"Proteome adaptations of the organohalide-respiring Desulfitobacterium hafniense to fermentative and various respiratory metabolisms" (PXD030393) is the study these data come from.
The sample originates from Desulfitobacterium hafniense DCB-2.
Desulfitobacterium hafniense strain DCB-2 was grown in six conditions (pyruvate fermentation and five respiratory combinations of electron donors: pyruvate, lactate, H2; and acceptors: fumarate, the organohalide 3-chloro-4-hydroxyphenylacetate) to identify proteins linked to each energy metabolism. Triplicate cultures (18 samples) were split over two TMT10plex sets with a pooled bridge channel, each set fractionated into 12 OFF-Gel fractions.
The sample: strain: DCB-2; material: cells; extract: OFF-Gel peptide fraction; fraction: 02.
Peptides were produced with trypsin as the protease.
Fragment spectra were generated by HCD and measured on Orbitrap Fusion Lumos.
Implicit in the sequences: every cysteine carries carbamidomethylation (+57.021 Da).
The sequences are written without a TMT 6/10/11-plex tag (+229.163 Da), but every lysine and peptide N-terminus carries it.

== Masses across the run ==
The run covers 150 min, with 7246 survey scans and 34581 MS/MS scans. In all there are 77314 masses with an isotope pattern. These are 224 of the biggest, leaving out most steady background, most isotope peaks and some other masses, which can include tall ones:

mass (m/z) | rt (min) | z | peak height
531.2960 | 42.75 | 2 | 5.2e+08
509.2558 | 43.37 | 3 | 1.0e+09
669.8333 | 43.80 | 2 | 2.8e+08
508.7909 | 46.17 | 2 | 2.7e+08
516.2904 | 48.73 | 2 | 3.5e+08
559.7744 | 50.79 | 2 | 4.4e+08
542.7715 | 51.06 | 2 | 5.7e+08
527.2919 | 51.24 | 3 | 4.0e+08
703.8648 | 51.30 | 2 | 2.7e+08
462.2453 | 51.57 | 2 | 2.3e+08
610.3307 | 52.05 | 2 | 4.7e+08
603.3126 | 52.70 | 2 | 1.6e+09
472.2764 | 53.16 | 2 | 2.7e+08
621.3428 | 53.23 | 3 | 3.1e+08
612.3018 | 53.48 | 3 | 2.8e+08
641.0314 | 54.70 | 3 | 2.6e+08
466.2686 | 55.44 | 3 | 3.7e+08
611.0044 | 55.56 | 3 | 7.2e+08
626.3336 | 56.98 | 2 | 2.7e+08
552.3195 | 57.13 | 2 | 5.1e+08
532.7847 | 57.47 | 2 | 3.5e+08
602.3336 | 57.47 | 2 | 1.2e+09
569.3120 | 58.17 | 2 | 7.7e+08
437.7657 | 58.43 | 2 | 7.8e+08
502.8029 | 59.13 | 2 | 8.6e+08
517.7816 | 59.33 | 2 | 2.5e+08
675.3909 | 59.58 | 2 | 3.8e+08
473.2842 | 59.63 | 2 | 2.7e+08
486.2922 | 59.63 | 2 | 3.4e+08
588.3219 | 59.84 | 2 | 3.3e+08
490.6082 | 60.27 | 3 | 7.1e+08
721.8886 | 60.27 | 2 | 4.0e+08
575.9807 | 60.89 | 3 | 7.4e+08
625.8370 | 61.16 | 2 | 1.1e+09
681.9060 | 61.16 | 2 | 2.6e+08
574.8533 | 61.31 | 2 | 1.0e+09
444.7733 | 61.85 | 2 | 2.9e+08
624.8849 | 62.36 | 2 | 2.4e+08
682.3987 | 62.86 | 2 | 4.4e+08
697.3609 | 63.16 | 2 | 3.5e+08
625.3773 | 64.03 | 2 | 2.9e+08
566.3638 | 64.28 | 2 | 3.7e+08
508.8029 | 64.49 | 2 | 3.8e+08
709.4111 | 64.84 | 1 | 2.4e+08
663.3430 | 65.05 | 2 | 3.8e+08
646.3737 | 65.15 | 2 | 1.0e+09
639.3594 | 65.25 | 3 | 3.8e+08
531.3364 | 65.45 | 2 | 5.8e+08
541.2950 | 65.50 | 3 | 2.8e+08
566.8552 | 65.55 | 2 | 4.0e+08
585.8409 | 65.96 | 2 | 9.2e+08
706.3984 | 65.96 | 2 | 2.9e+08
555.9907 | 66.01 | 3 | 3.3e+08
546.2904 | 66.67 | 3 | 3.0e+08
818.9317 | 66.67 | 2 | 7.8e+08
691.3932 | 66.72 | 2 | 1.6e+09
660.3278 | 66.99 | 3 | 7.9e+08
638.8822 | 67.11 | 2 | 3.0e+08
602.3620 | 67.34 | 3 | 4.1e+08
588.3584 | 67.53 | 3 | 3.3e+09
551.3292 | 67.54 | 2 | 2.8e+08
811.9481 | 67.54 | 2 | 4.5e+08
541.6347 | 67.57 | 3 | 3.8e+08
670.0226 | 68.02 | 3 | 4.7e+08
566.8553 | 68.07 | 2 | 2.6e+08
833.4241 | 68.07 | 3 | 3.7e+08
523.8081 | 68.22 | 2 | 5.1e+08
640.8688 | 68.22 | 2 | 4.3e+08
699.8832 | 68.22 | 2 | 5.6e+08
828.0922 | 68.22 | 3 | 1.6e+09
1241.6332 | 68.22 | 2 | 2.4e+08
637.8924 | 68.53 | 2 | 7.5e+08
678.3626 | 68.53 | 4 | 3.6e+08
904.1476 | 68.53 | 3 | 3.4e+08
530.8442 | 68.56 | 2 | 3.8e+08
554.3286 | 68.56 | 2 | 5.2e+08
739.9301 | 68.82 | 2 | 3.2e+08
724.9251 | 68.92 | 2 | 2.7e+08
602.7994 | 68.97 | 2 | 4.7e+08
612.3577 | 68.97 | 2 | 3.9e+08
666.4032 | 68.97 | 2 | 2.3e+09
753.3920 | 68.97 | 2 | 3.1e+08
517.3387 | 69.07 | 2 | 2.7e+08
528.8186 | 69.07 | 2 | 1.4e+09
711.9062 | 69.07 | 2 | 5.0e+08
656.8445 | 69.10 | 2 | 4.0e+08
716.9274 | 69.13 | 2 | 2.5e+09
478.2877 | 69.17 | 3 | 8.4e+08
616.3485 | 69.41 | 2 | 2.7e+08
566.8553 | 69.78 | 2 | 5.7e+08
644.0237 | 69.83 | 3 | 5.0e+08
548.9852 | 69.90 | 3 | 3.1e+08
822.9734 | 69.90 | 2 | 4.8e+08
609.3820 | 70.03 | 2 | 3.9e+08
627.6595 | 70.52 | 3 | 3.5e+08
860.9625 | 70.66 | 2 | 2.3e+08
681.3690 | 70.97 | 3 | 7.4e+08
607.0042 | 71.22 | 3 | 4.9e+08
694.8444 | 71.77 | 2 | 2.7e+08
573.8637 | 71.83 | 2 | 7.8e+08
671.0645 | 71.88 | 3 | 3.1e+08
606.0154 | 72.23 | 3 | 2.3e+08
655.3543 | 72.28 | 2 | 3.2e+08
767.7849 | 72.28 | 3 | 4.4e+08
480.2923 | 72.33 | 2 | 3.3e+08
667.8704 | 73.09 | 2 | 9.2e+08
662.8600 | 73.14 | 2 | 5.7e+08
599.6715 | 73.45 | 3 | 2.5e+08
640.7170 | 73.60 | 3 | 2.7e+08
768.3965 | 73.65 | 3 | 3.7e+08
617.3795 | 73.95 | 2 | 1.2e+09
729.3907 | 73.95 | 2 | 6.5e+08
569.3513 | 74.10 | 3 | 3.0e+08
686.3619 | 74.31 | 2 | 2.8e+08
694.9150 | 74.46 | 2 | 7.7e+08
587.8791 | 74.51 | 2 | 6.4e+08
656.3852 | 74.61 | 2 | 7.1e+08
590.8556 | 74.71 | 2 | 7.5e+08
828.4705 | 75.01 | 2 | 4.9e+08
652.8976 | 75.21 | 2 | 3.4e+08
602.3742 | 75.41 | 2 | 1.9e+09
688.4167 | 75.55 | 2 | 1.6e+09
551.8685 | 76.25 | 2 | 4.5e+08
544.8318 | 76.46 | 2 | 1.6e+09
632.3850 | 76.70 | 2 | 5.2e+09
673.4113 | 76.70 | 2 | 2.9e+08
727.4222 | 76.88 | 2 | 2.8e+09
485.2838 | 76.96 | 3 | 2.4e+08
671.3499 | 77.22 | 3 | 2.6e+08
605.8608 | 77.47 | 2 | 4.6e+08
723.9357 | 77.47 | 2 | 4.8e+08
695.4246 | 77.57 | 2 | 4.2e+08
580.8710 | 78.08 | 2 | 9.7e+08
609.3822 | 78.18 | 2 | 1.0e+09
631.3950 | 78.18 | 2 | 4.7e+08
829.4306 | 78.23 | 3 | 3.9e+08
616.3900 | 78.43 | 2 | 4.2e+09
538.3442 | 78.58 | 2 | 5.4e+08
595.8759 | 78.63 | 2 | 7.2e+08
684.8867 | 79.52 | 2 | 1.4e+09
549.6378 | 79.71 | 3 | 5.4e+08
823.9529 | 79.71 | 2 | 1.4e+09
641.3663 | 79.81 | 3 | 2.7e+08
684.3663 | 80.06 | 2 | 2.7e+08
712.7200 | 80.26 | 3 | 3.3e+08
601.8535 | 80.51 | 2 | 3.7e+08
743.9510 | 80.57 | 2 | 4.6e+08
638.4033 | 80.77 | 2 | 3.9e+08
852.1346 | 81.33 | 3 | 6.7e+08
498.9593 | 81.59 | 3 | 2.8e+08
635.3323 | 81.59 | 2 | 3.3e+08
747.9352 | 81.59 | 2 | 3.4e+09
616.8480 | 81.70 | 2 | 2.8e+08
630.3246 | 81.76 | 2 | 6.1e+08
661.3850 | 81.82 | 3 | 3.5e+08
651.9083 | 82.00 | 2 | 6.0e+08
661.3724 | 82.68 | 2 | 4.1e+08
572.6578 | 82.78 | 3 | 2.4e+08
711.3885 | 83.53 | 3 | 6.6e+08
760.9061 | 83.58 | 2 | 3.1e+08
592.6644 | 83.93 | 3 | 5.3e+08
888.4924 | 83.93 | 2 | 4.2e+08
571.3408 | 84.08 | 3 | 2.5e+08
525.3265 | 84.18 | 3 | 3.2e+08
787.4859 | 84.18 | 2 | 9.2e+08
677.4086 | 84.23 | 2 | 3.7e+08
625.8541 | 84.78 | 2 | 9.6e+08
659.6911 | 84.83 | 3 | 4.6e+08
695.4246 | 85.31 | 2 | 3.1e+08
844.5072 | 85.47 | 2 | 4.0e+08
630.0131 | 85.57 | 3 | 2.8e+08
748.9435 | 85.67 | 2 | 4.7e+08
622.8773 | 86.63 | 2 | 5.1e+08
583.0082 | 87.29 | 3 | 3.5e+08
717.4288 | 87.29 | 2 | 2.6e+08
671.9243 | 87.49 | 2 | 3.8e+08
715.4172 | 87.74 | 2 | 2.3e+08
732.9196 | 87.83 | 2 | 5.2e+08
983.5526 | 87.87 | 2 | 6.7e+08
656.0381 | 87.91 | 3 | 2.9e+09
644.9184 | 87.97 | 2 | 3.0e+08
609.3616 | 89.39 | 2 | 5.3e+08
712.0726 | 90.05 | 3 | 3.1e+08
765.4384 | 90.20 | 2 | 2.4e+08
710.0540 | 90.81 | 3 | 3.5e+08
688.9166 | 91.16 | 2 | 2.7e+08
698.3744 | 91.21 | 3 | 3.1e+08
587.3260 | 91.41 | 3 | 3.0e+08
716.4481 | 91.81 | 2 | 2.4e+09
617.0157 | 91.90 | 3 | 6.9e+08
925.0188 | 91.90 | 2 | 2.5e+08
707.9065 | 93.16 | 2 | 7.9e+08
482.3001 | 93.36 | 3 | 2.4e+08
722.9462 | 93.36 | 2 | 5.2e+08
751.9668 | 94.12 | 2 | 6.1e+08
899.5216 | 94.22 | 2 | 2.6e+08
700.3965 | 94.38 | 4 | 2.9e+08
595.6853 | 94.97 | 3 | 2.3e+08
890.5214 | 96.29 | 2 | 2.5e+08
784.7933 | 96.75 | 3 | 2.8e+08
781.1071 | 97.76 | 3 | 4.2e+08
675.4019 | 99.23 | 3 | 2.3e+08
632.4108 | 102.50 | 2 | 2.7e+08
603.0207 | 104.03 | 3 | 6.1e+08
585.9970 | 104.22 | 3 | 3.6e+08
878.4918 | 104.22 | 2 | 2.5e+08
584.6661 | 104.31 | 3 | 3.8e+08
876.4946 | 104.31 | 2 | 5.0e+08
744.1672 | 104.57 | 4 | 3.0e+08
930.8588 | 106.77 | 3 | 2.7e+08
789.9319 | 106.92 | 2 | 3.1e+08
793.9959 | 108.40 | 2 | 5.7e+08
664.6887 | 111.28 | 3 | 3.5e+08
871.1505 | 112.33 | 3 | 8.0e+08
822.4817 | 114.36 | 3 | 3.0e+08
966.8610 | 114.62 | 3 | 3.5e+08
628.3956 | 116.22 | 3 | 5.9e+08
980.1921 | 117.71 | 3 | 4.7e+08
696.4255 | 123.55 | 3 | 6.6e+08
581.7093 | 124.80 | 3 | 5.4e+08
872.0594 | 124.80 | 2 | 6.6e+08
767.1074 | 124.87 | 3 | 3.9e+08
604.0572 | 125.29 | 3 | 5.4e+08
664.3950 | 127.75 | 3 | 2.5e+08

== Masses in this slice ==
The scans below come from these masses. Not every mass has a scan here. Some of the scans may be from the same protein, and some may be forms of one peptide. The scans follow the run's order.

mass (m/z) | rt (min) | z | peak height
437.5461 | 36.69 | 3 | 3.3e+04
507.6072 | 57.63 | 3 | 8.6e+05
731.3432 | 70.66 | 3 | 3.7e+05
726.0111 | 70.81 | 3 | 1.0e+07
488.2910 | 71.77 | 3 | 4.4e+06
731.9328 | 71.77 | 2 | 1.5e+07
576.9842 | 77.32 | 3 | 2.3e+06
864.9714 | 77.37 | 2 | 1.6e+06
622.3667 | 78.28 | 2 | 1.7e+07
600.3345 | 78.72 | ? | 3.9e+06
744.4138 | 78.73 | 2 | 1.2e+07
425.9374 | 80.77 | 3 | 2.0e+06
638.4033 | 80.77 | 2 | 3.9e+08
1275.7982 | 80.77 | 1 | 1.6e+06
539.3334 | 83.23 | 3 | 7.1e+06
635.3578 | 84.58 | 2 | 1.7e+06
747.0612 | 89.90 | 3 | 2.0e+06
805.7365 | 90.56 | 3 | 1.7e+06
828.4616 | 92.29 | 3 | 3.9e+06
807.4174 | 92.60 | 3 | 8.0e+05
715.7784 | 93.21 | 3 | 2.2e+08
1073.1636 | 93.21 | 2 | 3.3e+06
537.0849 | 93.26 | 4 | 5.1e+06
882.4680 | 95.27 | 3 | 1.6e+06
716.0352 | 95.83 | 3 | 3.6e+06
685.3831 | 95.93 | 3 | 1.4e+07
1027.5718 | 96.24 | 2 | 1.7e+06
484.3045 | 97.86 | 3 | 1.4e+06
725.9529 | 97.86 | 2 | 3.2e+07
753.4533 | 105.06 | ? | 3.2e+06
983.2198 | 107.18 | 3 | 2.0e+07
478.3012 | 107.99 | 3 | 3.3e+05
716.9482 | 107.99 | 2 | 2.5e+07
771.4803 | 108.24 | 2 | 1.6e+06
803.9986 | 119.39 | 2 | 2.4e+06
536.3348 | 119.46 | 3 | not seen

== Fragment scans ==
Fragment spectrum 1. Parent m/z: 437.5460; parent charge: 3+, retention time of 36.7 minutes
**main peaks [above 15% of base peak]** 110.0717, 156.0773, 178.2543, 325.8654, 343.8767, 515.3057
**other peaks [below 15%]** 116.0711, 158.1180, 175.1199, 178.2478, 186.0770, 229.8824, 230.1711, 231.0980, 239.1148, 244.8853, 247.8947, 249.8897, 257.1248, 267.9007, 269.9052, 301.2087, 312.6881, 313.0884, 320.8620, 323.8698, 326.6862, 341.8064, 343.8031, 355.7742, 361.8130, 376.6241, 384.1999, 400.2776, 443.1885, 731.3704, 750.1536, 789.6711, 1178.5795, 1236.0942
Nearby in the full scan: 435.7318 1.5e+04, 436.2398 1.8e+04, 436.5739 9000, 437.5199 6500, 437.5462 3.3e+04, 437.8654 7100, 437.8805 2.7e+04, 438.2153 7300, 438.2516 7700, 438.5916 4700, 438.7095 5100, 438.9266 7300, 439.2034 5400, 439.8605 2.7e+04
Assignment: unassigned

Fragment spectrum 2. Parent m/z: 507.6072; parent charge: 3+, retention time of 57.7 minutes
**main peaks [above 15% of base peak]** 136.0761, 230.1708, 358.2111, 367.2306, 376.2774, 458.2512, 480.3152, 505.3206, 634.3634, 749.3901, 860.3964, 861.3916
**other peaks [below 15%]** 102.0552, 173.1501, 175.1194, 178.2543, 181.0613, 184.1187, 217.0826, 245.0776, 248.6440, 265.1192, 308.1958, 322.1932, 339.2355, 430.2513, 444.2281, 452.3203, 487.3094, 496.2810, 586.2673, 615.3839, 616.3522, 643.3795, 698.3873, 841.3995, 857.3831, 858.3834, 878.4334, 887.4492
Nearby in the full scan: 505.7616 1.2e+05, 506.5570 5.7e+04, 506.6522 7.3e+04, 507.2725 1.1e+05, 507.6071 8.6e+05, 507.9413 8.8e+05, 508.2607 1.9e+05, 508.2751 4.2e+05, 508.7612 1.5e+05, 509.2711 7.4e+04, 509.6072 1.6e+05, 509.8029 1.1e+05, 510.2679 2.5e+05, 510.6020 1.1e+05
Assignment: HLYEDEEK
Chance of being right: 99%
Peaks accounted for: 367.2306: b1; 136.0761: imm(Y); 480.3152: b2; 230.1708: cleaved tag; 376.2774: y1; 505.3206: y2; 749.3901: y4; 634.3634: y3; 102.0552: imm(E); 339.2355: a1; 643.3795: b3; 616.3522: y3-H2O; 487.3094: y2-H2O; 878.4334: y5; 452.3203: a2; 887.4492: b5; 217.0826: int. ED-CO; 245.0776: int. ED; 444.2281: b5^2; 615.3839: a3; 184.1187: b1^2; 322.1932: b3^2

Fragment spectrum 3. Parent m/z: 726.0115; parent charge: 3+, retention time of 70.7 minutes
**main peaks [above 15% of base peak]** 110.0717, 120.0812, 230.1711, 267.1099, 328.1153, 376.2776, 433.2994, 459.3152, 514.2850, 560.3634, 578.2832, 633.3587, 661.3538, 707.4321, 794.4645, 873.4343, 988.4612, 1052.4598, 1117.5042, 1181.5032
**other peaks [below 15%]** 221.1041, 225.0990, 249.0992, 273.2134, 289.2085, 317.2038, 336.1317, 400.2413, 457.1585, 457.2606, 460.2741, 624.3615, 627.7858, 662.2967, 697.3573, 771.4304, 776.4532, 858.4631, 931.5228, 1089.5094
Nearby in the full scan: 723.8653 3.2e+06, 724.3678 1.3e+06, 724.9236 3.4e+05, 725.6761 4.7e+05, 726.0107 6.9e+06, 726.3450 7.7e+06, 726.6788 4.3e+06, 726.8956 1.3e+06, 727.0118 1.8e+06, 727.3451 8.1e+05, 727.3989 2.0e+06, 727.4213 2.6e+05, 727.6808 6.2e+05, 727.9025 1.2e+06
Assignment: SM(ox)NFPDDEHSFTM(ox)K
Chance of being right: 99%
Peaks accounted for: 110.0717: imm(H); 794.4645: y5-CH4SO; 988.4612: b7-CH4SO; 707.4321: y4-CH4SO; 560.3634: y3-CH4SO; 230.1711: cleaved tag; 1117.5042: b8-CH4SO; 661.3538: b4-CH4SO; 459.3152: y2-CH4SO; 376.2776: y1; 514.2850: b3-CH4SO; 328.1153: int. PDD; 1181.5032: b8; 1052.4598: b7; 578.2832: b3; 873.4343: b6-CH4SO; 120.0812: imm(F); 289.2085: a1; 317.2038: b1; 858.4631: y5; 624.3615: y3; 771.4304: y4; 457.1585: int. PDDE; 931.5228: y6-CH4SO; 400.2413: b2-CH4SO

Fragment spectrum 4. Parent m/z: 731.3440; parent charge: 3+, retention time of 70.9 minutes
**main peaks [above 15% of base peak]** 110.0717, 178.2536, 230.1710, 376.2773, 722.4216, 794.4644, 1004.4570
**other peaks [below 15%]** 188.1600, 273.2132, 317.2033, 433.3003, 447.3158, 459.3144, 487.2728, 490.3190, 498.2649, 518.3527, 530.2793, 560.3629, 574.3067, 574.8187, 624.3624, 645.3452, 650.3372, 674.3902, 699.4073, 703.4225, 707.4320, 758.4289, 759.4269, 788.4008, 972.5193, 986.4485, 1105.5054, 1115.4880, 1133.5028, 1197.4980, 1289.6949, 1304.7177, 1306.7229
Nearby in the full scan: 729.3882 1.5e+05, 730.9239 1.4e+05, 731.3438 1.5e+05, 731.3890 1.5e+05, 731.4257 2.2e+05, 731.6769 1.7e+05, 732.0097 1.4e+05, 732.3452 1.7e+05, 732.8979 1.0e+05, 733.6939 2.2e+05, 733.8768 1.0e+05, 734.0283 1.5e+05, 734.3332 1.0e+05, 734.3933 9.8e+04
Assignment: SM(diox)NFPDDEHSFTM(ox)K
Chance of being right: 30%
Peaks accounted for: 230.1710: cleaved tag; 110.0717: imm(H); 376.2773: y1; 794.4644: y5-CH4SO; 560.3629: y3-CH4SO; 707.4320: y4-CH4SO; 1197.4980: b8; 459.3144: y2-CH4SO; 498.2649: y6^2; 624.3624: y3; 317.2033: b1

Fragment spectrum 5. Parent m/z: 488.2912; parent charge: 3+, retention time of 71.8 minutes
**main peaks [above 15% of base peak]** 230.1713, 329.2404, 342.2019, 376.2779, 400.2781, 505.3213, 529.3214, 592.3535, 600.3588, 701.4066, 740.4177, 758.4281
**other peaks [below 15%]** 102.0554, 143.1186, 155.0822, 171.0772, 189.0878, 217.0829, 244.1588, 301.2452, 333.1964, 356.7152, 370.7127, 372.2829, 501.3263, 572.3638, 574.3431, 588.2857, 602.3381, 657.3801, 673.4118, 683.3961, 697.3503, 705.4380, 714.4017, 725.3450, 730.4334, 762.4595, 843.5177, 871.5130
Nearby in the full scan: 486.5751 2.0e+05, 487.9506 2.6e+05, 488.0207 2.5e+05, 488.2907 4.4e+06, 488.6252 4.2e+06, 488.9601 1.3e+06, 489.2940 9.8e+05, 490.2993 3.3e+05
Assignment: VAEATGLSEK
Chance of being right: 99%
Peaks accounted for: 592.3535: y3; 529.3214: b3; 758.4281: b6; 376.2779: y1; 600.3588: b4; 505.3213: y2; 230.1713: cleaved tag; 400.2781: b2; 701.4066: b5; 329.2404: b1; 740.4177: b6-H2O; 501.3263: a3; 189.0878: int. SE-CO; 762.4595: y5; 301.2452: a1; 574.3431: y3-H2O; 572.3638: a4; 683.3961: b5-H2O; 673.4118: a5; 705.4380: y4; 244.1588: y2-H2O^2; 217.0829: int. SE; 102.0554: imm(E); 730.4334: a6; 843.5177: a7; 871.5130: b7; 372.2829: a2

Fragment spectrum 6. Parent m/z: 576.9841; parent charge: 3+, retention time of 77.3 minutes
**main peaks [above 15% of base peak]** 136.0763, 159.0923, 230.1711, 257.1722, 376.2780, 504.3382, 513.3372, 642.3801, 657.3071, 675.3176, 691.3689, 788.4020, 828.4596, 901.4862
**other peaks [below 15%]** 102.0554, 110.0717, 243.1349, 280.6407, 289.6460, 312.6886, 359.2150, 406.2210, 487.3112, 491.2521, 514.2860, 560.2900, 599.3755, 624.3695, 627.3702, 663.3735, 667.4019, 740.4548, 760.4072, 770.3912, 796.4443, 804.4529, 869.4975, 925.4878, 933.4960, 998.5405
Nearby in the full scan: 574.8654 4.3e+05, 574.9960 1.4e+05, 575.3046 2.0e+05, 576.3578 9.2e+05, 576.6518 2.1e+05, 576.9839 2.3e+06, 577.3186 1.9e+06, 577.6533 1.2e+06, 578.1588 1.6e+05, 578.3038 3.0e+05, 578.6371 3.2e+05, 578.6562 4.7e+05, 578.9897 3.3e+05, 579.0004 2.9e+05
Assignment: M(ox)NSIIEEYQK
Chance of being right: 99%
Peaks accounted for: 376.2780: y1; 230.1711: cleaved tag; 691.3689: b4; 504.3382: y2; 136.0763: imm(Y); 667.4019: y3; 487.3112: y2-NH3; 627.3702: b4-CH4SO; 514.2860: b3-CH4SO; 804.4529: b5; 796.4443: y4; 869.4975: b6-CH4SO; 663.3735: a4; 925.4878: y5; 740.4548: b5-CH4SO; 102.0554: imm(E); 933.4960: b6; 998.5405: b7-CH4SO; 491.2521: b2

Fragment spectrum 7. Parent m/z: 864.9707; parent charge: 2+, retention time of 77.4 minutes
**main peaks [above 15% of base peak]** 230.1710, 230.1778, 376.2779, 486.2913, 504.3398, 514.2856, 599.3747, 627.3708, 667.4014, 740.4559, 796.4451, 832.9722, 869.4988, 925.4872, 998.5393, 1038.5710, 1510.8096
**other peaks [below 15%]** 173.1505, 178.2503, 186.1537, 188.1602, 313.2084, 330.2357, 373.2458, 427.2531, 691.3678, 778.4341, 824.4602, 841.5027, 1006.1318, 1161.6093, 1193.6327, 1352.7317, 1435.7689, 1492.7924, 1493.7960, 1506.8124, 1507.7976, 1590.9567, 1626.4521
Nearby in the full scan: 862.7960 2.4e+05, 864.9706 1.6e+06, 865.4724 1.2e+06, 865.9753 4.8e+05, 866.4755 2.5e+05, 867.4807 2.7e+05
The same neutral mass as scan 6, in a different charge state and at about the same time. Recurring here: scan 6's b4, y1, y2, y3, y4 and y5.
Assignment: M(ox)NSIIEEYQK
Chance of being right: 99%
Peaks accounted for: 230.1710: cleaved tag; 832.9722: p-CH4SO^2; 925.4872: y5; 667.4014: y3; 514.2856: b3-CH4SO; 998.5393: b7-CH4SO; 627.3708: b4-CH4SO; 1038.5710: y6; 869.4988: b6-CH4SO; 376.2779: y1; 504.3398: y2; 740.4559: b5-CH4SO; 796.4451: y4; 1161.6093: b8-CH4SO; 1352.7317: y9; 778.4341: y4-H2O; 691.3678: b4; 427.2531: b2-CH4SO

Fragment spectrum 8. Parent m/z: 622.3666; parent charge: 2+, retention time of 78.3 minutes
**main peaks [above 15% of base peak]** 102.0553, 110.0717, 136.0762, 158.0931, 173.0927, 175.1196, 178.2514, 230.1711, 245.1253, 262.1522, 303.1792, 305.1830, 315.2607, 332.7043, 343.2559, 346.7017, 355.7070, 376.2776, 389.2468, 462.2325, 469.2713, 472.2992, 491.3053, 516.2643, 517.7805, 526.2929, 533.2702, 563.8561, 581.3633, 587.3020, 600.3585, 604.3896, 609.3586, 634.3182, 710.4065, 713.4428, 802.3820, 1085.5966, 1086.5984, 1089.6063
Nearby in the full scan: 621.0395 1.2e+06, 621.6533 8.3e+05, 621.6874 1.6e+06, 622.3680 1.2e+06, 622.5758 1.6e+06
Assignment: LGAEIVEGAR
Chance of being right: 90%
Peaks accounted for: 230.1711: cleaved tag; 175.1196: y1; 343.2559: b1; 158.0931: y1-NH3; 600.3585: b4; 102.0553: imm(E); 303.1792: y3; 713.4428: b5; 315.2607: a1
Another precursor seems to contribute: LEHTINNLGTSSENLTAAESR [z=4] - 262.1522: y2; 462.2325: y4; 472.2992: b2; 533.2702: y5; 609.3586: b3; 634.3182: y6; 710.4065: b4

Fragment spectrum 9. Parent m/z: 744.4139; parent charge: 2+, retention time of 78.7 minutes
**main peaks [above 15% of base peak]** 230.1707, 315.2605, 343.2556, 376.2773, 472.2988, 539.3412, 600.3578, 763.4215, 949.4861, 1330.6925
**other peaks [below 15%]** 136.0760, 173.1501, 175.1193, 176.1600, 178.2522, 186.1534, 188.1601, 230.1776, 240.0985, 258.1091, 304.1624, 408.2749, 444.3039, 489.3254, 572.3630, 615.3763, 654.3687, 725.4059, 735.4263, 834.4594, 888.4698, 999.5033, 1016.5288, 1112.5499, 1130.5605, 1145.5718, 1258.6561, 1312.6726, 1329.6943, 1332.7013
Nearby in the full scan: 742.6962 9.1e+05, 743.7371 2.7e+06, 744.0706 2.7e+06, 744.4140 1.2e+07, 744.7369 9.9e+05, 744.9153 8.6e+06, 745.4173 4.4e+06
Assignment: IEQYADYK
Chance of being right: 99%
Peaks accounted for: 230.1707: cleaved tag; 539.3412: y2; 949.4861: b6; 472.2988: b2; 600.3578: b3; 315.2605: a1; 343.2556: b1; 376.2773: y1; 763.4215: b4; 725.4059: y4; 1145.5718: y7; 572.3630: a3; 654.3687: y3; 888.4698: y5; 735.4263: a4; 444.3039: a2; 834.4594: b5; 136.0760: imm(Y); 1016.5288: y6; 1112.5499: b7; 258.1091: int. EQ; 240.0985: int. EQ-H2O; 999.5033: y6-NH3

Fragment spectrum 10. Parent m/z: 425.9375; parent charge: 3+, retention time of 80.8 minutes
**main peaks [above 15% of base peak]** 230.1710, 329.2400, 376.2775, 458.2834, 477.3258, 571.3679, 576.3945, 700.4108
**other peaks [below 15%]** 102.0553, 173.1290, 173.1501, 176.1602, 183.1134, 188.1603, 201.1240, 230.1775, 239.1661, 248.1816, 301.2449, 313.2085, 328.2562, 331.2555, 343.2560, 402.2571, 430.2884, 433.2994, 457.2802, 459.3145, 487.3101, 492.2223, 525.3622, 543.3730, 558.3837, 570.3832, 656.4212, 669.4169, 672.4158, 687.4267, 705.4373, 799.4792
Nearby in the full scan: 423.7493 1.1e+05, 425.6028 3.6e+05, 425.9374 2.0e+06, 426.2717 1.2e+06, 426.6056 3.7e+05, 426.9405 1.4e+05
Assignment: VEIEVTK
Chance of being right: 99%
Peaks accounted for: 458.2834: b2; 477.3258: y2; 700.4108: b4; 376.2775: y1; 571.3679: b3; 230.1710: cleaved tag; 329.2400: b1; 576.3945: y3; 543.3730: a3; 430.2884: a2; 102.0553: imm(E); 672.4158: a4; 301.2449: a1; 687.4267: y4-H2O; 183.1134: int. VT-H2O; 201.1240: int. VT; 558.3837: y3-H2O; 459.3145: y2-H2O; 239.1661: y2^2; 705.4373: y4; 173.1290: int. VT-CO; 799.4792: b5

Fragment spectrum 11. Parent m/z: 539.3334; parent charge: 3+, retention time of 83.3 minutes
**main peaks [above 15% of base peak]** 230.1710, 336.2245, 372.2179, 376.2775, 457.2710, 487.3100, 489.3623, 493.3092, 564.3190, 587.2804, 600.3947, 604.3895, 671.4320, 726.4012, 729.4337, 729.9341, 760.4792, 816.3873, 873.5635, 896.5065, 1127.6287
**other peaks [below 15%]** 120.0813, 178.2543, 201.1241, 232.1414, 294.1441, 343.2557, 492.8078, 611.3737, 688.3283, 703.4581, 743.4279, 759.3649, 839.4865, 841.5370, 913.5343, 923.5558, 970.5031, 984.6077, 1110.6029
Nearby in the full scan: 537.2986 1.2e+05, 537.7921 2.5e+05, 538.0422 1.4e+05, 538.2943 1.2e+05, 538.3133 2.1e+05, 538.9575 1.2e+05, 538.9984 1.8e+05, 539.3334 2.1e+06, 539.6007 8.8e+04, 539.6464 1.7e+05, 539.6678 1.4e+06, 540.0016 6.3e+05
Assignment: IREDLGVDLK
Chance of being right: 99%
Peaks accounted for: 372.2179: b4^2; 376.2775: y1; 230.1710: cleaved tag; 489.3623: y2; 564.3190: b8^2; 604.3895: y3; 726.4012: b4-NH3; 896.5065: b6-NH3; 1127.6287: b8; 873.5635: y6; 457.2710: b6^2; 760.4792: y5; 743.4279: b4; 913.5343: b6; 1110.6029: b8-NH3; 703.4581: y4; 343.2557: b1; 839.4865: b5-NH3; 611.3737: b3-NH3

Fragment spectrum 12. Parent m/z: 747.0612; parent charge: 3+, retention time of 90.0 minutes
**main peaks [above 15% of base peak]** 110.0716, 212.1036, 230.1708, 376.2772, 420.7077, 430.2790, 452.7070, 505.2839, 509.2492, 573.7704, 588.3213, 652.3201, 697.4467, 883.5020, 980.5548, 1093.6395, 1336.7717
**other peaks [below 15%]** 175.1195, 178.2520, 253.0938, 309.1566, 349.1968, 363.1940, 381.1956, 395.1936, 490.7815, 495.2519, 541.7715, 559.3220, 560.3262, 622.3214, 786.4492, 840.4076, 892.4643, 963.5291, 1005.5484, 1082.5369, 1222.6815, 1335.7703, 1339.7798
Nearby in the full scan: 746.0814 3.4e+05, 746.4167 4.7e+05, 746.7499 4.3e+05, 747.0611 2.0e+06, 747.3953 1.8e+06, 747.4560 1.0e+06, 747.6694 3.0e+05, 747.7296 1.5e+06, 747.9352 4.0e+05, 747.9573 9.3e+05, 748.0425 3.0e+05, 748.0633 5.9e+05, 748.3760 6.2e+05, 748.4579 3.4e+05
Assignment: STSM(ox)HDLELPPNIEAIAR
Chance of being right: 99%
Peaks accounted for: 452.7070: b6^2; 980.5548: y9; 883.5020: y8; 110.0716: imm(H); 230.1708: cleaved tag; 588.3213: b4-CH4SO; 652.3201: b4; 505.2839: b3; 509.2492: b7^2; 430.2790: y4; 212.1036: int. PN; 573.7704: b8^2; 1093.6395: y10; 840.4076: b6-CH4SO; 253.0938: int. HD; 175.1195: y1; 490.7815: y9^2; 1335.7703: y12; 1082.5369: b8-CH4SO; 963.5291: y9-NH3; 786.4492: y7; 309.1566: int. PPN; 622.3214: int. PPNIEA; 559.3220: y5; 395.1936: b5^2; 1222.6815: y11

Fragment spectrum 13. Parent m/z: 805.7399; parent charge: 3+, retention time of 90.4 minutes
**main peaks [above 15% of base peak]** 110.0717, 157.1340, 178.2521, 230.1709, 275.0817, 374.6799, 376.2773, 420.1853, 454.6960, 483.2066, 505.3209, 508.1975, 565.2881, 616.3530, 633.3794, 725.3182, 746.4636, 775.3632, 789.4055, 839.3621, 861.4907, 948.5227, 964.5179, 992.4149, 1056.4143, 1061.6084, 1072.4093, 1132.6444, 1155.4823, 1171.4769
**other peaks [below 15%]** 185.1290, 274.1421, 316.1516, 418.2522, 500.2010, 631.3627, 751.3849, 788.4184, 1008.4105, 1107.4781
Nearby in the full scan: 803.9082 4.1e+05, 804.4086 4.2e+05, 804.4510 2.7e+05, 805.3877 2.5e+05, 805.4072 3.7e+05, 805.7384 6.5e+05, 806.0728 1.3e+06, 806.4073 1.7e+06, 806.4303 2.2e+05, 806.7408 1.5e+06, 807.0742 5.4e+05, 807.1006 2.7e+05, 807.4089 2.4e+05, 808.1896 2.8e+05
Assignment: not identified

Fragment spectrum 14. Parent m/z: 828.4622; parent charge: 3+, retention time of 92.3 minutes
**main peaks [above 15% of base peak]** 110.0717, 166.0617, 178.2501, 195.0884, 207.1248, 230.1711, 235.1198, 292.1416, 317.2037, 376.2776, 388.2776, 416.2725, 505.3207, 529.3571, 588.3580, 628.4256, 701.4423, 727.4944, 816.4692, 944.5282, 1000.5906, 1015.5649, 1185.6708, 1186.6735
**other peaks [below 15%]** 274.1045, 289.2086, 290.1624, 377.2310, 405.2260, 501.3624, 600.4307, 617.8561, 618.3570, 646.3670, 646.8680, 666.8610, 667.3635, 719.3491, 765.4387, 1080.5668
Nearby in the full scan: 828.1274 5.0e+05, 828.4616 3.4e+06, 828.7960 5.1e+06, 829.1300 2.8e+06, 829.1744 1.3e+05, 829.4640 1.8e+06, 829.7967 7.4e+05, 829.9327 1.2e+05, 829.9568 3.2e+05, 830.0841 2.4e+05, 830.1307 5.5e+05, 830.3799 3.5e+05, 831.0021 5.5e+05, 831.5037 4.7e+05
Assignment: SVLVVTGDPHGIAQDIM(ox)EK
Chance of being right: 99%
Peaks accounted for: 1000.5906: b8; 628.4256: b4; 529.3571: b3; 235.1198: int. PH; 230.1711: cleaved tag; 416.2725: b2; 727.4944: b5; 207.1248: int. PH-CO; 1015.5649: y7-CH4SO; 110.0717: imm(H); 588.3580: y3-CH4SO; 1186.6735: y9-CH4SO 13C; 317.2037: b1; 376.2776: y1; 292.1416: int. PHG; 1185.6708: y9-CH4SO; 701.4423: y4-CH4SO; 505.3207: y2; 816.4692: y5-CH4SO; 388.2776: a2; 195.0884: int. HG; 944.5282: y6-CH4SO; 646.8680: b11^2 13C; 274.1045: int. TGD; 501.3624: a3; 646.3670: b11^2; 618.3570: b10^2 13C; 405.2260: int. PHGI; 600.4307: a4; 765.4387: y4; 617.8561: b10^2; 289.2086: a1

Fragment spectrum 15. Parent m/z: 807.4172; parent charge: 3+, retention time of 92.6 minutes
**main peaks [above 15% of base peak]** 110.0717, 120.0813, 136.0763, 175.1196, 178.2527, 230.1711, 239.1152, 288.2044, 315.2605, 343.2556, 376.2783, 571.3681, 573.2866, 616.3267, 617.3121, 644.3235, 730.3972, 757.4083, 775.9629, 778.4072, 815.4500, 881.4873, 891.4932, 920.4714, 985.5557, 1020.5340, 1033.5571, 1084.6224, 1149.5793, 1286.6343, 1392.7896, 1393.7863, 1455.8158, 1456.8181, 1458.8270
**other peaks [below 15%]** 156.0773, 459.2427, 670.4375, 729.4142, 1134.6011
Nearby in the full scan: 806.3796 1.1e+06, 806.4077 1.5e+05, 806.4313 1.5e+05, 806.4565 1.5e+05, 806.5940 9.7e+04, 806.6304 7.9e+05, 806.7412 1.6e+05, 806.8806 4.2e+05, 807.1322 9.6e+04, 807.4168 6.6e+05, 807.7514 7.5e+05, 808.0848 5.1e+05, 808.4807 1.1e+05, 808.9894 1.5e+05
Assignment: NDNAIYLTHEELASLSGSTR
Chance of being right: 99%
Peaks accounted for: 230.1711: cleaved tag; 757.4083: b5; 110.0717: imm(H); 644.3235: b4; 920.4714: b6; 136.0763: imm(Y); 1020.5340: y10; 1149.5793: y11; 175.1196: y1; 778.4072: y8; 573.2866: b3; 891.4932: y9; 1033.5571: b7; 1286.6343: y12; 239.1152: int. TH; 616.3267: a4; 729.4142: a5; 459.2427: b2; 1134.6011: b8

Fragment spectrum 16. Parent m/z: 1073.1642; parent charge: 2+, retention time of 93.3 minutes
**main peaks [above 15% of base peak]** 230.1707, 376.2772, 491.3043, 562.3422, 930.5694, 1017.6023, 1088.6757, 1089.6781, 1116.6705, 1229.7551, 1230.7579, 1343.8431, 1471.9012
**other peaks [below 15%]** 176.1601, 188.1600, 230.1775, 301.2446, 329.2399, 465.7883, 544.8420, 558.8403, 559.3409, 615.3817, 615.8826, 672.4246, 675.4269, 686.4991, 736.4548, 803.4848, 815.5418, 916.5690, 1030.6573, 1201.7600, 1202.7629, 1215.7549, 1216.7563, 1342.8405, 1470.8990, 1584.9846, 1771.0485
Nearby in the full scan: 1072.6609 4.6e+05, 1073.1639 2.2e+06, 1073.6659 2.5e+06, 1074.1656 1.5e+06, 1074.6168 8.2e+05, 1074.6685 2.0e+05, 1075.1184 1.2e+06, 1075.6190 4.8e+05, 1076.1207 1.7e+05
Assignment: VKEDSVIIQIADK
Chance of being right: 99%
Peaks accounted for: 230.1707: cleaved tag; 376.2772: y1; 930.5694: b4; 1230.7579: b7 13C; 1116.6705: b6; 1229.7551: b7; 1017.6023: b5; 1089.6781: a6 13C; 1343.8431: b8 13C; 562.3422: y3; 1088.6757: a6; 491.3043: y2; 615.8826: b7^2 13C; 1342.8405: b8; 675.4269: y4; 301.2446: a1; 803.4848: y5; 329.2399: b1; 686.4991: b2; 1470.8990: b9; 615.3817: b7^2; 1216.7563: y9 13C; 815.5418: b3; 916.5690: y6; 1215.7549: y9; 1202.7629: a7 13C; 558.8403: b6^2; 1201.7600: a7

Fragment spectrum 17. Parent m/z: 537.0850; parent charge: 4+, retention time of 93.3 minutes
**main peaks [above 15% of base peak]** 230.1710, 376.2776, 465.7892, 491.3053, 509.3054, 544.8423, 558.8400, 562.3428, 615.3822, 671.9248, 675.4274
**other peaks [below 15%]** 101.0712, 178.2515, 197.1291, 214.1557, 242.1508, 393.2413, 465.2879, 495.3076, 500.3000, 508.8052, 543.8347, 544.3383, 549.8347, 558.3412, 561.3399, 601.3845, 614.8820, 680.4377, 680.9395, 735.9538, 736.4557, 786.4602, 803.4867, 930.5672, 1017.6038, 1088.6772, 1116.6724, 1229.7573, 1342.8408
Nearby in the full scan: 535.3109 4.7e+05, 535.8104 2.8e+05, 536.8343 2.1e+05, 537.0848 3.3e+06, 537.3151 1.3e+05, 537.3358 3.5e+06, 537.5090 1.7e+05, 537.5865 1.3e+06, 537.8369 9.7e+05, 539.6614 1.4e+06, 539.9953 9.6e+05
Same neutral mass as scan 16, at another charge and at about the same time. Recurring here: scan 16's b7, b7^2, b8, y1, y2, y3, y4 and y5.
Assignment: VKEDSVIIQIADK
Chance of being right: 99%
Peaks accounted for: 558.8400: b6^2; 615.3822: b7^2; 562.3428: y3; 509.3054: b5^2; 465.7892: b4^2; 491.3053: y2; 376.2776: y1; 675.4274: y4; 671.9248: b8^2; 230.1710: cleaved tag; 1116.6724: b6; 736.4557: b9^2 13C; 735.9538: b9^2; 786.4602: y5-NH3; 500.3000: b5-H2O^2; 242.1508: int. IQ; 1229.7573: b7; 1017.6038: b5; 101.0712: imm(Q); 803.4867: y5; 549.8347: b6-H2O^2; 1088.6772: a6; 930.5672: b4; 214.1557: int. IQ-CO; 1342.8408: b8; 393.2413: y5-H2O^2

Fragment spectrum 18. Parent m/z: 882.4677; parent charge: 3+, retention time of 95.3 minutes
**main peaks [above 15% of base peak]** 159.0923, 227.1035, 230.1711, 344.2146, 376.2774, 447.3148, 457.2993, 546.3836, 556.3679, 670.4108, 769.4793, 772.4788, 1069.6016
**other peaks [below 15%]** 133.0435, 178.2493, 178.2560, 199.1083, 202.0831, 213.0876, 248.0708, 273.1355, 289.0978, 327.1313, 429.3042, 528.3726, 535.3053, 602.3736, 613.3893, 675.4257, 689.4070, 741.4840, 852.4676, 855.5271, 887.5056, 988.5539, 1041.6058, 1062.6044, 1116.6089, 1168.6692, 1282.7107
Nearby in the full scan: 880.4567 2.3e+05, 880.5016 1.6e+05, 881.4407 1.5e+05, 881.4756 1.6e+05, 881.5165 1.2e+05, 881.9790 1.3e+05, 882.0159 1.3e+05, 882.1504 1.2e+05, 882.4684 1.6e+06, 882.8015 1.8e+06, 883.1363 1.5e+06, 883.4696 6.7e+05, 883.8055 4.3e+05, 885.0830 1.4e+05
Assignment: NLVGGVNWVNSCQTDPEVAK
Chance of being right: 99%
Peaks accounted for: 772.4788: y5; 159.0923: imm(W); 447.3148: y2; 556.3679: b3; 670.4108: b5; 376.2774: y1; 230.1711: cleaved tag; 457.2993: b2; 769.4793: b6; 546.3836: y3; 1069.6016: b8; 344.2146: b1; 227.1035: int. PE; 1041.6058: a8; 613.3893: b4; 741.4840: a6; 887.5056: y6; 1168.6692: b9; 988.5539: y7; 429.3042: a2; 675.4257: y4; 199.1083: int. PE-CO; 289.0978: int. CQ; 133.0435: imm(C(cam)); 528.3726: a3; 202.0831: int. NS; 1282.7107: b10; 248.0708: int. SC; 213.0876: int. DP; 1116.6089: y8

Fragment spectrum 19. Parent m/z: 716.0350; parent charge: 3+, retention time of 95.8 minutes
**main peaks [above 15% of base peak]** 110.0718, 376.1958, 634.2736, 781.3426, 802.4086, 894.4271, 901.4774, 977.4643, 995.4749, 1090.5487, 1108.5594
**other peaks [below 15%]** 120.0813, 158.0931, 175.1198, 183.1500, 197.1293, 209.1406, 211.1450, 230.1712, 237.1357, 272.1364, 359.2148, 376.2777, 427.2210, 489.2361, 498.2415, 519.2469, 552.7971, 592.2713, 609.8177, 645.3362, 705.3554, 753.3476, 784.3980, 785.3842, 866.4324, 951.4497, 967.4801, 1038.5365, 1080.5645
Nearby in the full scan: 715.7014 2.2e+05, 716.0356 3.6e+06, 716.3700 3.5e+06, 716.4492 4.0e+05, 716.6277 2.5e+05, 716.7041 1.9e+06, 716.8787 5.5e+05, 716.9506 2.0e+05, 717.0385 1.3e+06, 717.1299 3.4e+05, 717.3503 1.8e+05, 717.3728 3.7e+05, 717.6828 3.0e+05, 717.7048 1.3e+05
Assignment: ECDFITIHVPLTDSNR
Chance of being right: 99%
Peaks accounted for: 802.4086: y7; 110.0718: imm(H); 634.2736: b3; 781.3426: b4; 995.4749: b6; 977.4643: b6-H2O; 376.1958: y3; 894.4271: b5; 1108.5594: b7; 901.4774: y8; 1090.5487: b7-H2O; 209.1406: int. HV-CO; 230.1712: cleaved tag; 785.3842: y7-NH3; 175.1198: y1; 1038.5365: y9; 120.0813: imm(F); 183.1500: int. PL-CO; 866.4324: a5; 237.1357: int. HV; 592.2713: y5; 211.1450: int. PL; 784.3980: y7-H2O; 359.2148: b1; 967.4801: a6; 1080.5645: a7; 753.3476: a4; 427.2210: int. PLTD; 705.3554: y6; 272.1364: y2-NH3; 197.1293: int. VP; 158.0931: y1-NH3; 519.2469: b2

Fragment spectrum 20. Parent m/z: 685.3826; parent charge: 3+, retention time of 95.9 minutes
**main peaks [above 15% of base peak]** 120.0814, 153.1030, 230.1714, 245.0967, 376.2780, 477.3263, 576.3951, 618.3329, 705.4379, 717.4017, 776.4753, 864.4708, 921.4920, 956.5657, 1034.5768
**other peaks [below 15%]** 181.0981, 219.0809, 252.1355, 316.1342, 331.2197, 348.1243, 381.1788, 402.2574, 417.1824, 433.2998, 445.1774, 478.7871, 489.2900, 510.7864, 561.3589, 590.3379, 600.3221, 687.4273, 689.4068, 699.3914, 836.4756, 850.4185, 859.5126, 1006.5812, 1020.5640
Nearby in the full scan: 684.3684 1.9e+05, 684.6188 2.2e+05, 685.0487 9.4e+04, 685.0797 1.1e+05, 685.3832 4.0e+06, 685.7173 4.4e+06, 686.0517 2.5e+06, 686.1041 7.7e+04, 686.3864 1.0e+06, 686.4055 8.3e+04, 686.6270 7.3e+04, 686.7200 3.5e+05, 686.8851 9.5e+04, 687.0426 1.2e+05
Assignment: TASEVFGIPM(ox)AEVTK
Chance of being right: 99%
Peaks accounted for: 921.4920: b7; 618.3329: b4; 717.4017: b5; 477.3263: y2; 776.4753: y5; 576.3951: y3; 245.0967: int. PM(ox); 956.5657: y7-CH4SO; 864.4708: b6; 376.2780: y1; 705.4379: y4; 230.1714: cleaved tag; 120.0814: imm(F); 1034.5768: b8; 316.1342: int. PM(ox)A; 590.3379: a4; 445.1774: int. PM(ox)AE; 1006.5812: a8; 859.5126: y6-CH4SO; 689.4068: a5; 489.2900: b3; 510.7864: y7^2; 402.2574: b2; 1020.5640: y7; 331.2197: b1; 478.7871: y7-CH4SO^2; 836.4756: a6; 348.1243: int. M(ox)AE; 219.0809: int. M(ox)A; 687.4273: y4-H2O; 600.3221: b4-H2O; 699.3914: b5-H2O

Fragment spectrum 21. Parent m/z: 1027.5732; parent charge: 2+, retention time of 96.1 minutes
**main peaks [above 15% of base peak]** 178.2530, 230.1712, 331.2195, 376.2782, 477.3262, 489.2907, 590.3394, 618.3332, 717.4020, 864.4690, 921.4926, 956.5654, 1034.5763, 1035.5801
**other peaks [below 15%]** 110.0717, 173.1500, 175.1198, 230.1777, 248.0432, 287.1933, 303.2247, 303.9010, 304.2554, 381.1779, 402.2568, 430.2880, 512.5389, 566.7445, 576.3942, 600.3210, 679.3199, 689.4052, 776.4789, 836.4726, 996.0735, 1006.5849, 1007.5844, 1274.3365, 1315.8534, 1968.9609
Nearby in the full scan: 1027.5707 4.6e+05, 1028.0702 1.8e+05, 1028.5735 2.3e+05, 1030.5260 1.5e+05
Same neutral mass as scan 20, in a different charge state and at about the same time. Recurring here: scan 20's b5, b6, b7, b8, y1, y2, y3 and y5.
Assignment: TASEVFGIPM(ox)AEVTK
Chance of being right: 99%
Peaks accounted for: 921.4926: b7; 230.1712: cleaved tag; 956.5654: y7-CH4SO; 618.3332: b4; 717.4020: b5; 376.2782: y1; 1035.5801: b8 13C; 477.3262: y2; 590.3394: a4; 1034.5763: b8; 331.2195: b1; 864.4690: b6; 489.2907: b3; 689.4052: a5; 1007.5844: a8 13C; 402.2568: b2; 303.2247: a1; 1006.5849: a8; 576.3942: y3; 600.3210: b4-H2O; 776.4789: y5; 836.4726: a6

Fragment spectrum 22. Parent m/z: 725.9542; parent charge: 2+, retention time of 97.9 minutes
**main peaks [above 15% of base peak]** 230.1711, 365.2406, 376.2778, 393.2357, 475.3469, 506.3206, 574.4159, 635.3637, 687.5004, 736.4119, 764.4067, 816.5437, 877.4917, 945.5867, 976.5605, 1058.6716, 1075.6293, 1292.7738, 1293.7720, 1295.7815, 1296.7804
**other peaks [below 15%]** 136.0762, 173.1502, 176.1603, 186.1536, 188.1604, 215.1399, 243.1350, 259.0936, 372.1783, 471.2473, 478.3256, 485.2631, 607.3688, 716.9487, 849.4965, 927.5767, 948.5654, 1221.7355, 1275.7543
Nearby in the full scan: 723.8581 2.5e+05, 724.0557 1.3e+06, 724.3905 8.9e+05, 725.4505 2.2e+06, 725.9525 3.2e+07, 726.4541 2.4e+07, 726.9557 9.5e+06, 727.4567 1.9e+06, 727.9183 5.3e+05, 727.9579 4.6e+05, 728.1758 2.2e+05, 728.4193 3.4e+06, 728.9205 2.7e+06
Assignment: YLEEIVVK
Chance of being right: 99%
Peaks accounted for: 764.4067: b4; 230.1711: cleaved tag; 877.4917: b5; 393.2357: b1; 976.5605: b6; 376.2778: y1; 635.3637: b3; 475.3469: y2; 574.4159: y3; 365.2406: a1; 506.3206: b2; 1058.6716: y7; 687.5004: y4; 1075.6293: b7; 736.4119: a4; 945.5867: y6; 816.5437: y5; 849.4965: a5; 372.1783: int. LEE; 607.3688: a3; 478.3256: a2; 243.1350: int. LE; 259.0936: int. EE; 948.5654: a6; 716.9487: p-H2O^2; 485.2631: int. LEEI; 215.1399: int. LE-CO; 136.0762: imm(Y); 927.5767: y6-H2O; 471.2473: int. EEIV

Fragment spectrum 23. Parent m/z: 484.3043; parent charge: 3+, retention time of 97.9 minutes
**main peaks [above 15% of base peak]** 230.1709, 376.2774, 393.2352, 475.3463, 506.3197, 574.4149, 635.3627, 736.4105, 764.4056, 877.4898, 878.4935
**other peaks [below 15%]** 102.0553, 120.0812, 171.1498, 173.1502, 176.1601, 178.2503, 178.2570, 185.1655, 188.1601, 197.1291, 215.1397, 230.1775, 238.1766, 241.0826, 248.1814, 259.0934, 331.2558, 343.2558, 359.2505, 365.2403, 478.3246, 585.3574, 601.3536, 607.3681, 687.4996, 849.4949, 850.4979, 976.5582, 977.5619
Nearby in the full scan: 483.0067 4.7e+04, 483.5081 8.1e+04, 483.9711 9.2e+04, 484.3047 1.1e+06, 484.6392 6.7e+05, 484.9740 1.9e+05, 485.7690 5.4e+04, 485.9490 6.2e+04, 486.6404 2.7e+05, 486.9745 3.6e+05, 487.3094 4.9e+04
Same neutral mass as scan 22, in a different charge state and at about the same time. The peaks in common include that scan's b3, b4, b5, b6, y1, y2, y3 and y4.
Assignment: YLEEIVVK
Chance of being right: 99%
Peaks accounted for: 764.4056: b4; 475.3463: y2; 376.2774: y1; 635.3627: b3; 574.4149: y3; 230.1709: cleaved tag; 393.2352: b1; 506.3197: b2; 736.4105: a4; 878.4935: b5 13C; 877.4898: b5; 102.0553: imm(E); 607.3681: a3; 365.2403: a1; 849.4949: a5; 241.0826: int. EE-H2O; 478.3246: a2; 687.4996: y4; 976.5582: b6; 359.2505: y1-NH3; 238.1766: y2^2; 259.0934: int. EE

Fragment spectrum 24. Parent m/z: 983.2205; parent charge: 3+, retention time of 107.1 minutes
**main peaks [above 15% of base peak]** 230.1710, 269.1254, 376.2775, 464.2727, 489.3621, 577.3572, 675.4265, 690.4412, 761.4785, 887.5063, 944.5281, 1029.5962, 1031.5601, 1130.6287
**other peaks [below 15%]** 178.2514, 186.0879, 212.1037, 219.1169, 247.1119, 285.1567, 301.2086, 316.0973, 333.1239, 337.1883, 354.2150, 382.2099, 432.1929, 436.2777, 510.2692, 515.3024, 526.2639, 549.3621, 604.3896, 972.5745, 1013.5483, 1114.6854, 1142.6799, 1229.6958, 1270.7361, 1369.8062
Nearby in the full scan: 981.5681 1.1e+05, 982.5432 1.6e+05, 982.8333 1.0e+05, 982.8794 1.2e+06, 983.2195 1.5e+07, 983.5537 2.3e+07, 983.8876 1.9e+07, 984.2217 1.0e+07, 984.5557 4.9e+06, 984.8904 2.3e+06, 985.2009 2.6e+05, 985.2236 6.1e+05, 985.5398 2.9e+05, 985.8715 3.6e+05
Assignment: unassigned

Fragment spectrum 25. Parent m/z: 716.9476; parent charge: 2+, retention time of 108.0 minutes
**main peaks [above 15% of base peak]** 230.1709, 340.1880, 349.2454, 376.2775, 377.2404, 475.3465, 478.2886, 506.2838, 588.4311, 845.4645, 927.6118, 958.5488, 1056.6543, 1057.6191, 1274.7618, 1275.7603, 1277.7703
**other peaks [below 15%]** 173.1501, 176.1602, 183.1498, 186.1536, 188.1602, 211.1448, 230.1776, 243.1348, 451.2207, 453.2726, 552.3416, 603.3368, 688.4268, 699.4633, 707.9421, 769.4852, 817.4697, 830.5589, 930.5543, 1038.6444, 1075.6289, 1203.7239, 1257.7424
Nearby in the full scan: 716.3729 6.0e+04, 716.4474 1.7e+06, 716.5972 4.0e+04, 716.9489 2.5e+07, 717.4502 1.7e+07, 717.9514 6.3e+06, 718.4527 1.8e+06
Assignment: FEPLELVK
Chance of being right: 99%
Peaks accounted for: 230.1709: cleaved tag; 506.2838: b2; 927.6118: y6; 845.4645: b5; 376.2775: y1; 377.2404: b1; 478.2886: a2; 958.5488: b6; 588.4311: y3; 475.3465: y2; 349.2454: a1; 340.1880: int. EPL; 1057.6191: b7; 1056.6543: y7; 453.2726: int. PLEL; 817.4697: a5; 603.3368: b3; 830.5589: y5; 211.1448: int. PL; 183.1498: int. PL-CO; 930.5543: a6; 1038.6444: y7-H2O; 243.1348: int. LE; 699.4633: y4-H2O; 707.9421: p-H2O^2; 552.3416: int. PLELV

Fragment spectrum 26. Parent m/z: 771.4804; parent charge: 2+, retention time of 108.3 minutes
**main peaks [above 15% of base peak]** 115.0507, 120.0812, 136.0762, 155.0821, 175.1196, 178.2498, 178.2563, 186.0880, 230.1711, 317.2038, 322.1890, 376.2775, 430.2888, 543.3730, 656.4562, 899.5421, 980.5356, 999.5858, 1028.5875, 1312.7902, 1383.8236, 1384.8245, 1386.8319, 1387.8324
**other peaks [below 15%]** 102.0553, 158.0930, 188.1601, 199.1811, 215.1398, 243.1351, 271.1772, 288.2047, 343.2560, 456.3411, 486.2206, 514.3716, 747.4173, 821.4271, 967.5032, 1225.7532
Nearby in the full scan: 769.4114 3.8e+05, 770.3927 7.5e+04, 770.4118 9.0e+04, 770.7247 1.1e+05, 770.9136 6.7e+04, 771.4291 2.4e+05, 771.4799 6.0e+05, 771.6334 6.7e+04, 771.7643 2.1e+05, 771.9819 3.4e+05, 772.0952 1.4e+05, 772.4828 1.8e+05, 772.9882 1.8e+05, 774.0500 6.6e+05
Assignment: SLLLNEEIILR
Chance of being right: 99%
Peaks accounted for: 230.1711: cleaved tag; 1028.5875: b7; 175.1196: y1; 543.3730: b3; 430.2888: b2; 317.2038: b1; 999.5858: y8; 656.4562: b4; 899.5421: b6; 158.0930: y1-NH3; 1225.7532: y10; 514.3716: y4; 271.1772: y2-NH3; 102.0553: imm(E); 288.2047: y2; 486.2206: int. LNEE

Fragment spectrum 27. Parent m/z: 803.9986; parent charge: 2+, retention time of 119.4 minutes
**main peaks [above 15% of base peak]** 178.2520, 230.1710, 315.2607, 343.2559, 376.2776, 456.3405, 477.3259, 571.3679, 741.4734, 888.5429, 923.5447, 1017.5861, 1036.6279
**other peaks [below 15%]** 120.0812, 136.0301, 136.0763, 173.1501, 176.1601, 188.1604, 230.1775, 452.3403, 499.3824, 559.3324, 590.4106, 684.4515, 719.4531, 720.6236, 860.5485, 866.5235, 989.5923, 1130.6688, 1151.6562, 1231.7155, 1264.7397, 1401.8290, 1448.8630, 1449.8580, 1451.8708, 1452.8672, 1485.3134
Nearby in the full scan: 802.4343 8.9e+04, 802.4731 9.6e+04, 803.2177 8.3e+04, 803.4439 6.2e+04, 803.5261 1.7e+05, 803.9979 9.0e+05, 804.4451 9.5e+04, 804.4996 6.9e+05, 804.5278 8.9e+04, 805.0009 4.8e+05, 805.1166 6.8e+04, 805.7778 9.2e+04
Assignment: LLDLGFEITK
Chance of being right: 50%
Alternative assignments: LLDLGFELTK - 50%
The sequence fits with Ile and with Leu.
Fragments explained for the first candidate: 230.1710: cleaved tag; 571.3679: b3; 343.2559: b1; 1017.5861: b7; 376.2776: y1; 1036.6279: y7; 923.5447: y6; 315.2607: a1; 477.3259: y2; 741.4734: b5; 456.3405: b2; 888.5429: b6; 1264.7397: y9; 590.4106: y3; 684.4515: b4; 860.5485: a6; 1151.6562: y8; 1130.6688: b8; 989.5923: a7; 719.4531: y4; 866.5235: y5; 1231.7155: b9; 120.0812: imm(F)

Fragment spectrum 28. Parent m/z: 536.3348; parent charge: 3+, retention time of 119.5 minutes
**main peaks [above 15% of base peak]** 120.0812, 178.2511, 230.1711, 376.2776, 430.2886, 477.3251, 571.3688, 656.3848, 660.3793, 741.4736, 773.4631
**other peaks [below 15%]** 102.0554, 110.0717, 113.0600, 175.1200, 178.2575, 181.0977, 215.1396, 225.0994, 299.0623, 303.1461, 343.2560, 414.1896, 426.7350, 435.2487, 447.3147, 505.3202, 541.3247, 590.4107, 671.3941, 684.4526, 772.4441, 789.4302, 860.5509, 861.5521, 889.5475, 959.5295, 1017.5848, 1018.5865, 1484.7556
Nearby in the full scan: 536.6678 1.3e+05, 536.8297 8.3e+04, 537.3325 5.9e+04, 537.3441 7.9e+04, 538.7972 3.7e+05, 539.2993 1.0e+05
Assignment: LLDLGFEITK
Chance of being right: 50%
Alternative assignments: LLDLGFELTK - 50%
The sequence fits with Ile and with Leu.
Fragments explained for the first candidate: 120.0812: imm(F); 741.4736: b5; 477.3251: y2; 376.2776: y1; 230.1711: cleaved tag; 571.3688: b3; 590.4107: y3; 102.0554: imm(E); 343.2560: b1; 1017.5848: b7; 684.4526: b4

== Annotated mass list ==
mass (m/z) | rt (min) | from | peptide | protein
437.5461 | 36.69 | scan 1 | not assigned | -
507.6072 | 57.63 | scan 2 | HLYEDEEK | Transposase (B8FR56)
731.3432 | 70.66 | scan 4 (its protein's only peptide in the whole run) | SM(diox)NFPDDEHSFTM(ox)K (only a guess) | panB, if the peptide is right (rests on one peptide)
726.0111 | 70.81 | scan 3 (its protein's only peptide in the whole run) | SM(ox)NFPDDEHSFTM(ox)K | panB (rests on one peptide)
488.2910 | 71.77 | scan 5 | VAEATGLSEK | Transposase (B8FR56)
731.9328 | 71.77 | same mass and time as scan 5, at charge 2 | VAEATGLSEK | Transposase (B8FR56)
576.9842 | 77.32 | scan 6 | M(ox)NSIIEEYQK | Probable butyrate:acetyl-CoA coenzyme A-transferase (B8FXG2)
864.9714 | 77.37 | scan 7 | M(ox)NSIIEEYQK | Probable butyrate:acetyl-CoA coenzyme A-transferase (B8FXG2)
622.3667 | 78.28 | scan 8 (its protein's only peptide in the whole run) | LGAEIVEGAR | argD (rests on one peptide)
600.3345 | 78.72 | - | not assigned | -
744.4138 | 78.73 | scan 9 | IEQYADYK | polA
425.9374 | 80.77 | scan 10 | VEIEVTK | Preprotein translocase, YajC subunit (B8FQV1)
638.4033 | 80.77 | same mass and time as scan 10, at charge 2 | VEIEVTK | Preprotein translocase, YajC subunit (B8FQV1)
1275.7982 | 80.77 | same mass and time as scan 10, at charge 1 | VEIEVTK | Preprotein translocase, YajC subunit (B8FQV1)
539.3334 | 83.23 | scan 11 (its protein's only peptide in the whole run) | IREDLGVDLK | Glycerate kinase (B8G2F9) (rests on one peptide)
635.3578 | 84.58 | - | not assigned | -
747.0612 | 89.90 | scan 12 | STSM(ox)HDLELPPNIEAIAR | D-3-phosphoglycerate dehydrogenase (B8FWT1)
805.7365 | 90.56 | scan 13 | not assigned | -
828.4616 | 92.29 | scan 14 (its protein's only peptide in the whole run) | SVLVVTGDPHGIAQDIM(ox)EK | DUF2179 domain-containing protein (B8FYW4) (rests on one peptide)
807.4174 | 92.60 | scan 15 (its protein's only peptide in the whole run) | NDNAIYLTHEELASLSGSTR | Transcriptional regulator, Crp/Fnr family (B8FX57) (rests on one peptide)
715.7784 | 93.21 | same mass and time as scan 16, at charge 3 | VKEDSVIIQIADK | Preprotein translocase, YajC subunit (B8FQV1)
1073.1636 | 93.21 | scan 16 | VKEDSVIIQIADK | Preprotein translocase, YajC subunit (B8FQV1)
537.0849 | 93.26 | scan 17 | VKEDSVIIQIADK | Preprotein translocase, YajC subunit (B8FQV1)
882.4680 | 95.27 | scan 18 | NLVGGVNWVNSCQTDPEVAK | D-3-phosphoglycerate dehydrogenase (B8FWT1)
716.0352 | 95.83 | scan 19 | ECDFITIHVPLTDSNR | D-3-phosphoglycerate dehydrogenase (B8FWT1)
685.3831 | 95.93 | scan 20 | TASEVFGIPM(ox)AEVTK | polA
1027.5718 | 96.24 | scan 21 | TASEVFGIPM(ox)AEVTK | polA
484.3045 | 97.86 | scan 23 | YLEEIVVK | polA
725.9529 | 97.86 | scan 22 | YLEEIVVK | polA
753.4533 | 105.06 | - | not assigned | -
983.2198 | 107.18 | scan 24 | not assigned | -
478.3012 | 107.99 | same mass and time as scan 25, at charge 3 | FEPLELVK | polA
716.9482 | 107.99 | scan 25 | FEPLELVK | polA
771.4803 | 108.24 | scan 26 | SLLLNEEIILR | polA
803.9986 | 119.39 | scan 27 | LLDLGFEITK (I or L uncertain) | Transposase (B8FR56)
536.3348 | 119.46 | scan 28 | LLDLGFEITK (I or L uncertain) | Transposase (B8FR56)

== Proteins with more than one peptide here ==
- Scans 2, 5, 27 and 28: 3 peptides of Transposase (Dhaf_1931, B8FR56). These scans cover residues 145-152 and 282-301 of its 308 residues.
- Scans 9, 20, 21, 22, 23, 25 and 26: 5 peptides of DNA polymerase I (polA, B8FU82). These scans cover residues 66-73, 394-404, 424-431, 679-693 and 743-750 of its 873 residues.
- Scans 10, 16 and 17: 2 peptides of Preprotein translocase, YajC subunit (Dhaf_3621, B8FQV1). These scans cover residues 60-79 of its 118 residues.
- Scans 12, 18 and 19: 3 peptides of D-3-phosphoglycerate dehydrogenase (Dhaf_4578, B8FWT1). These scans cover residues 38-55, 100-119 and 192-207 of its 387 residues.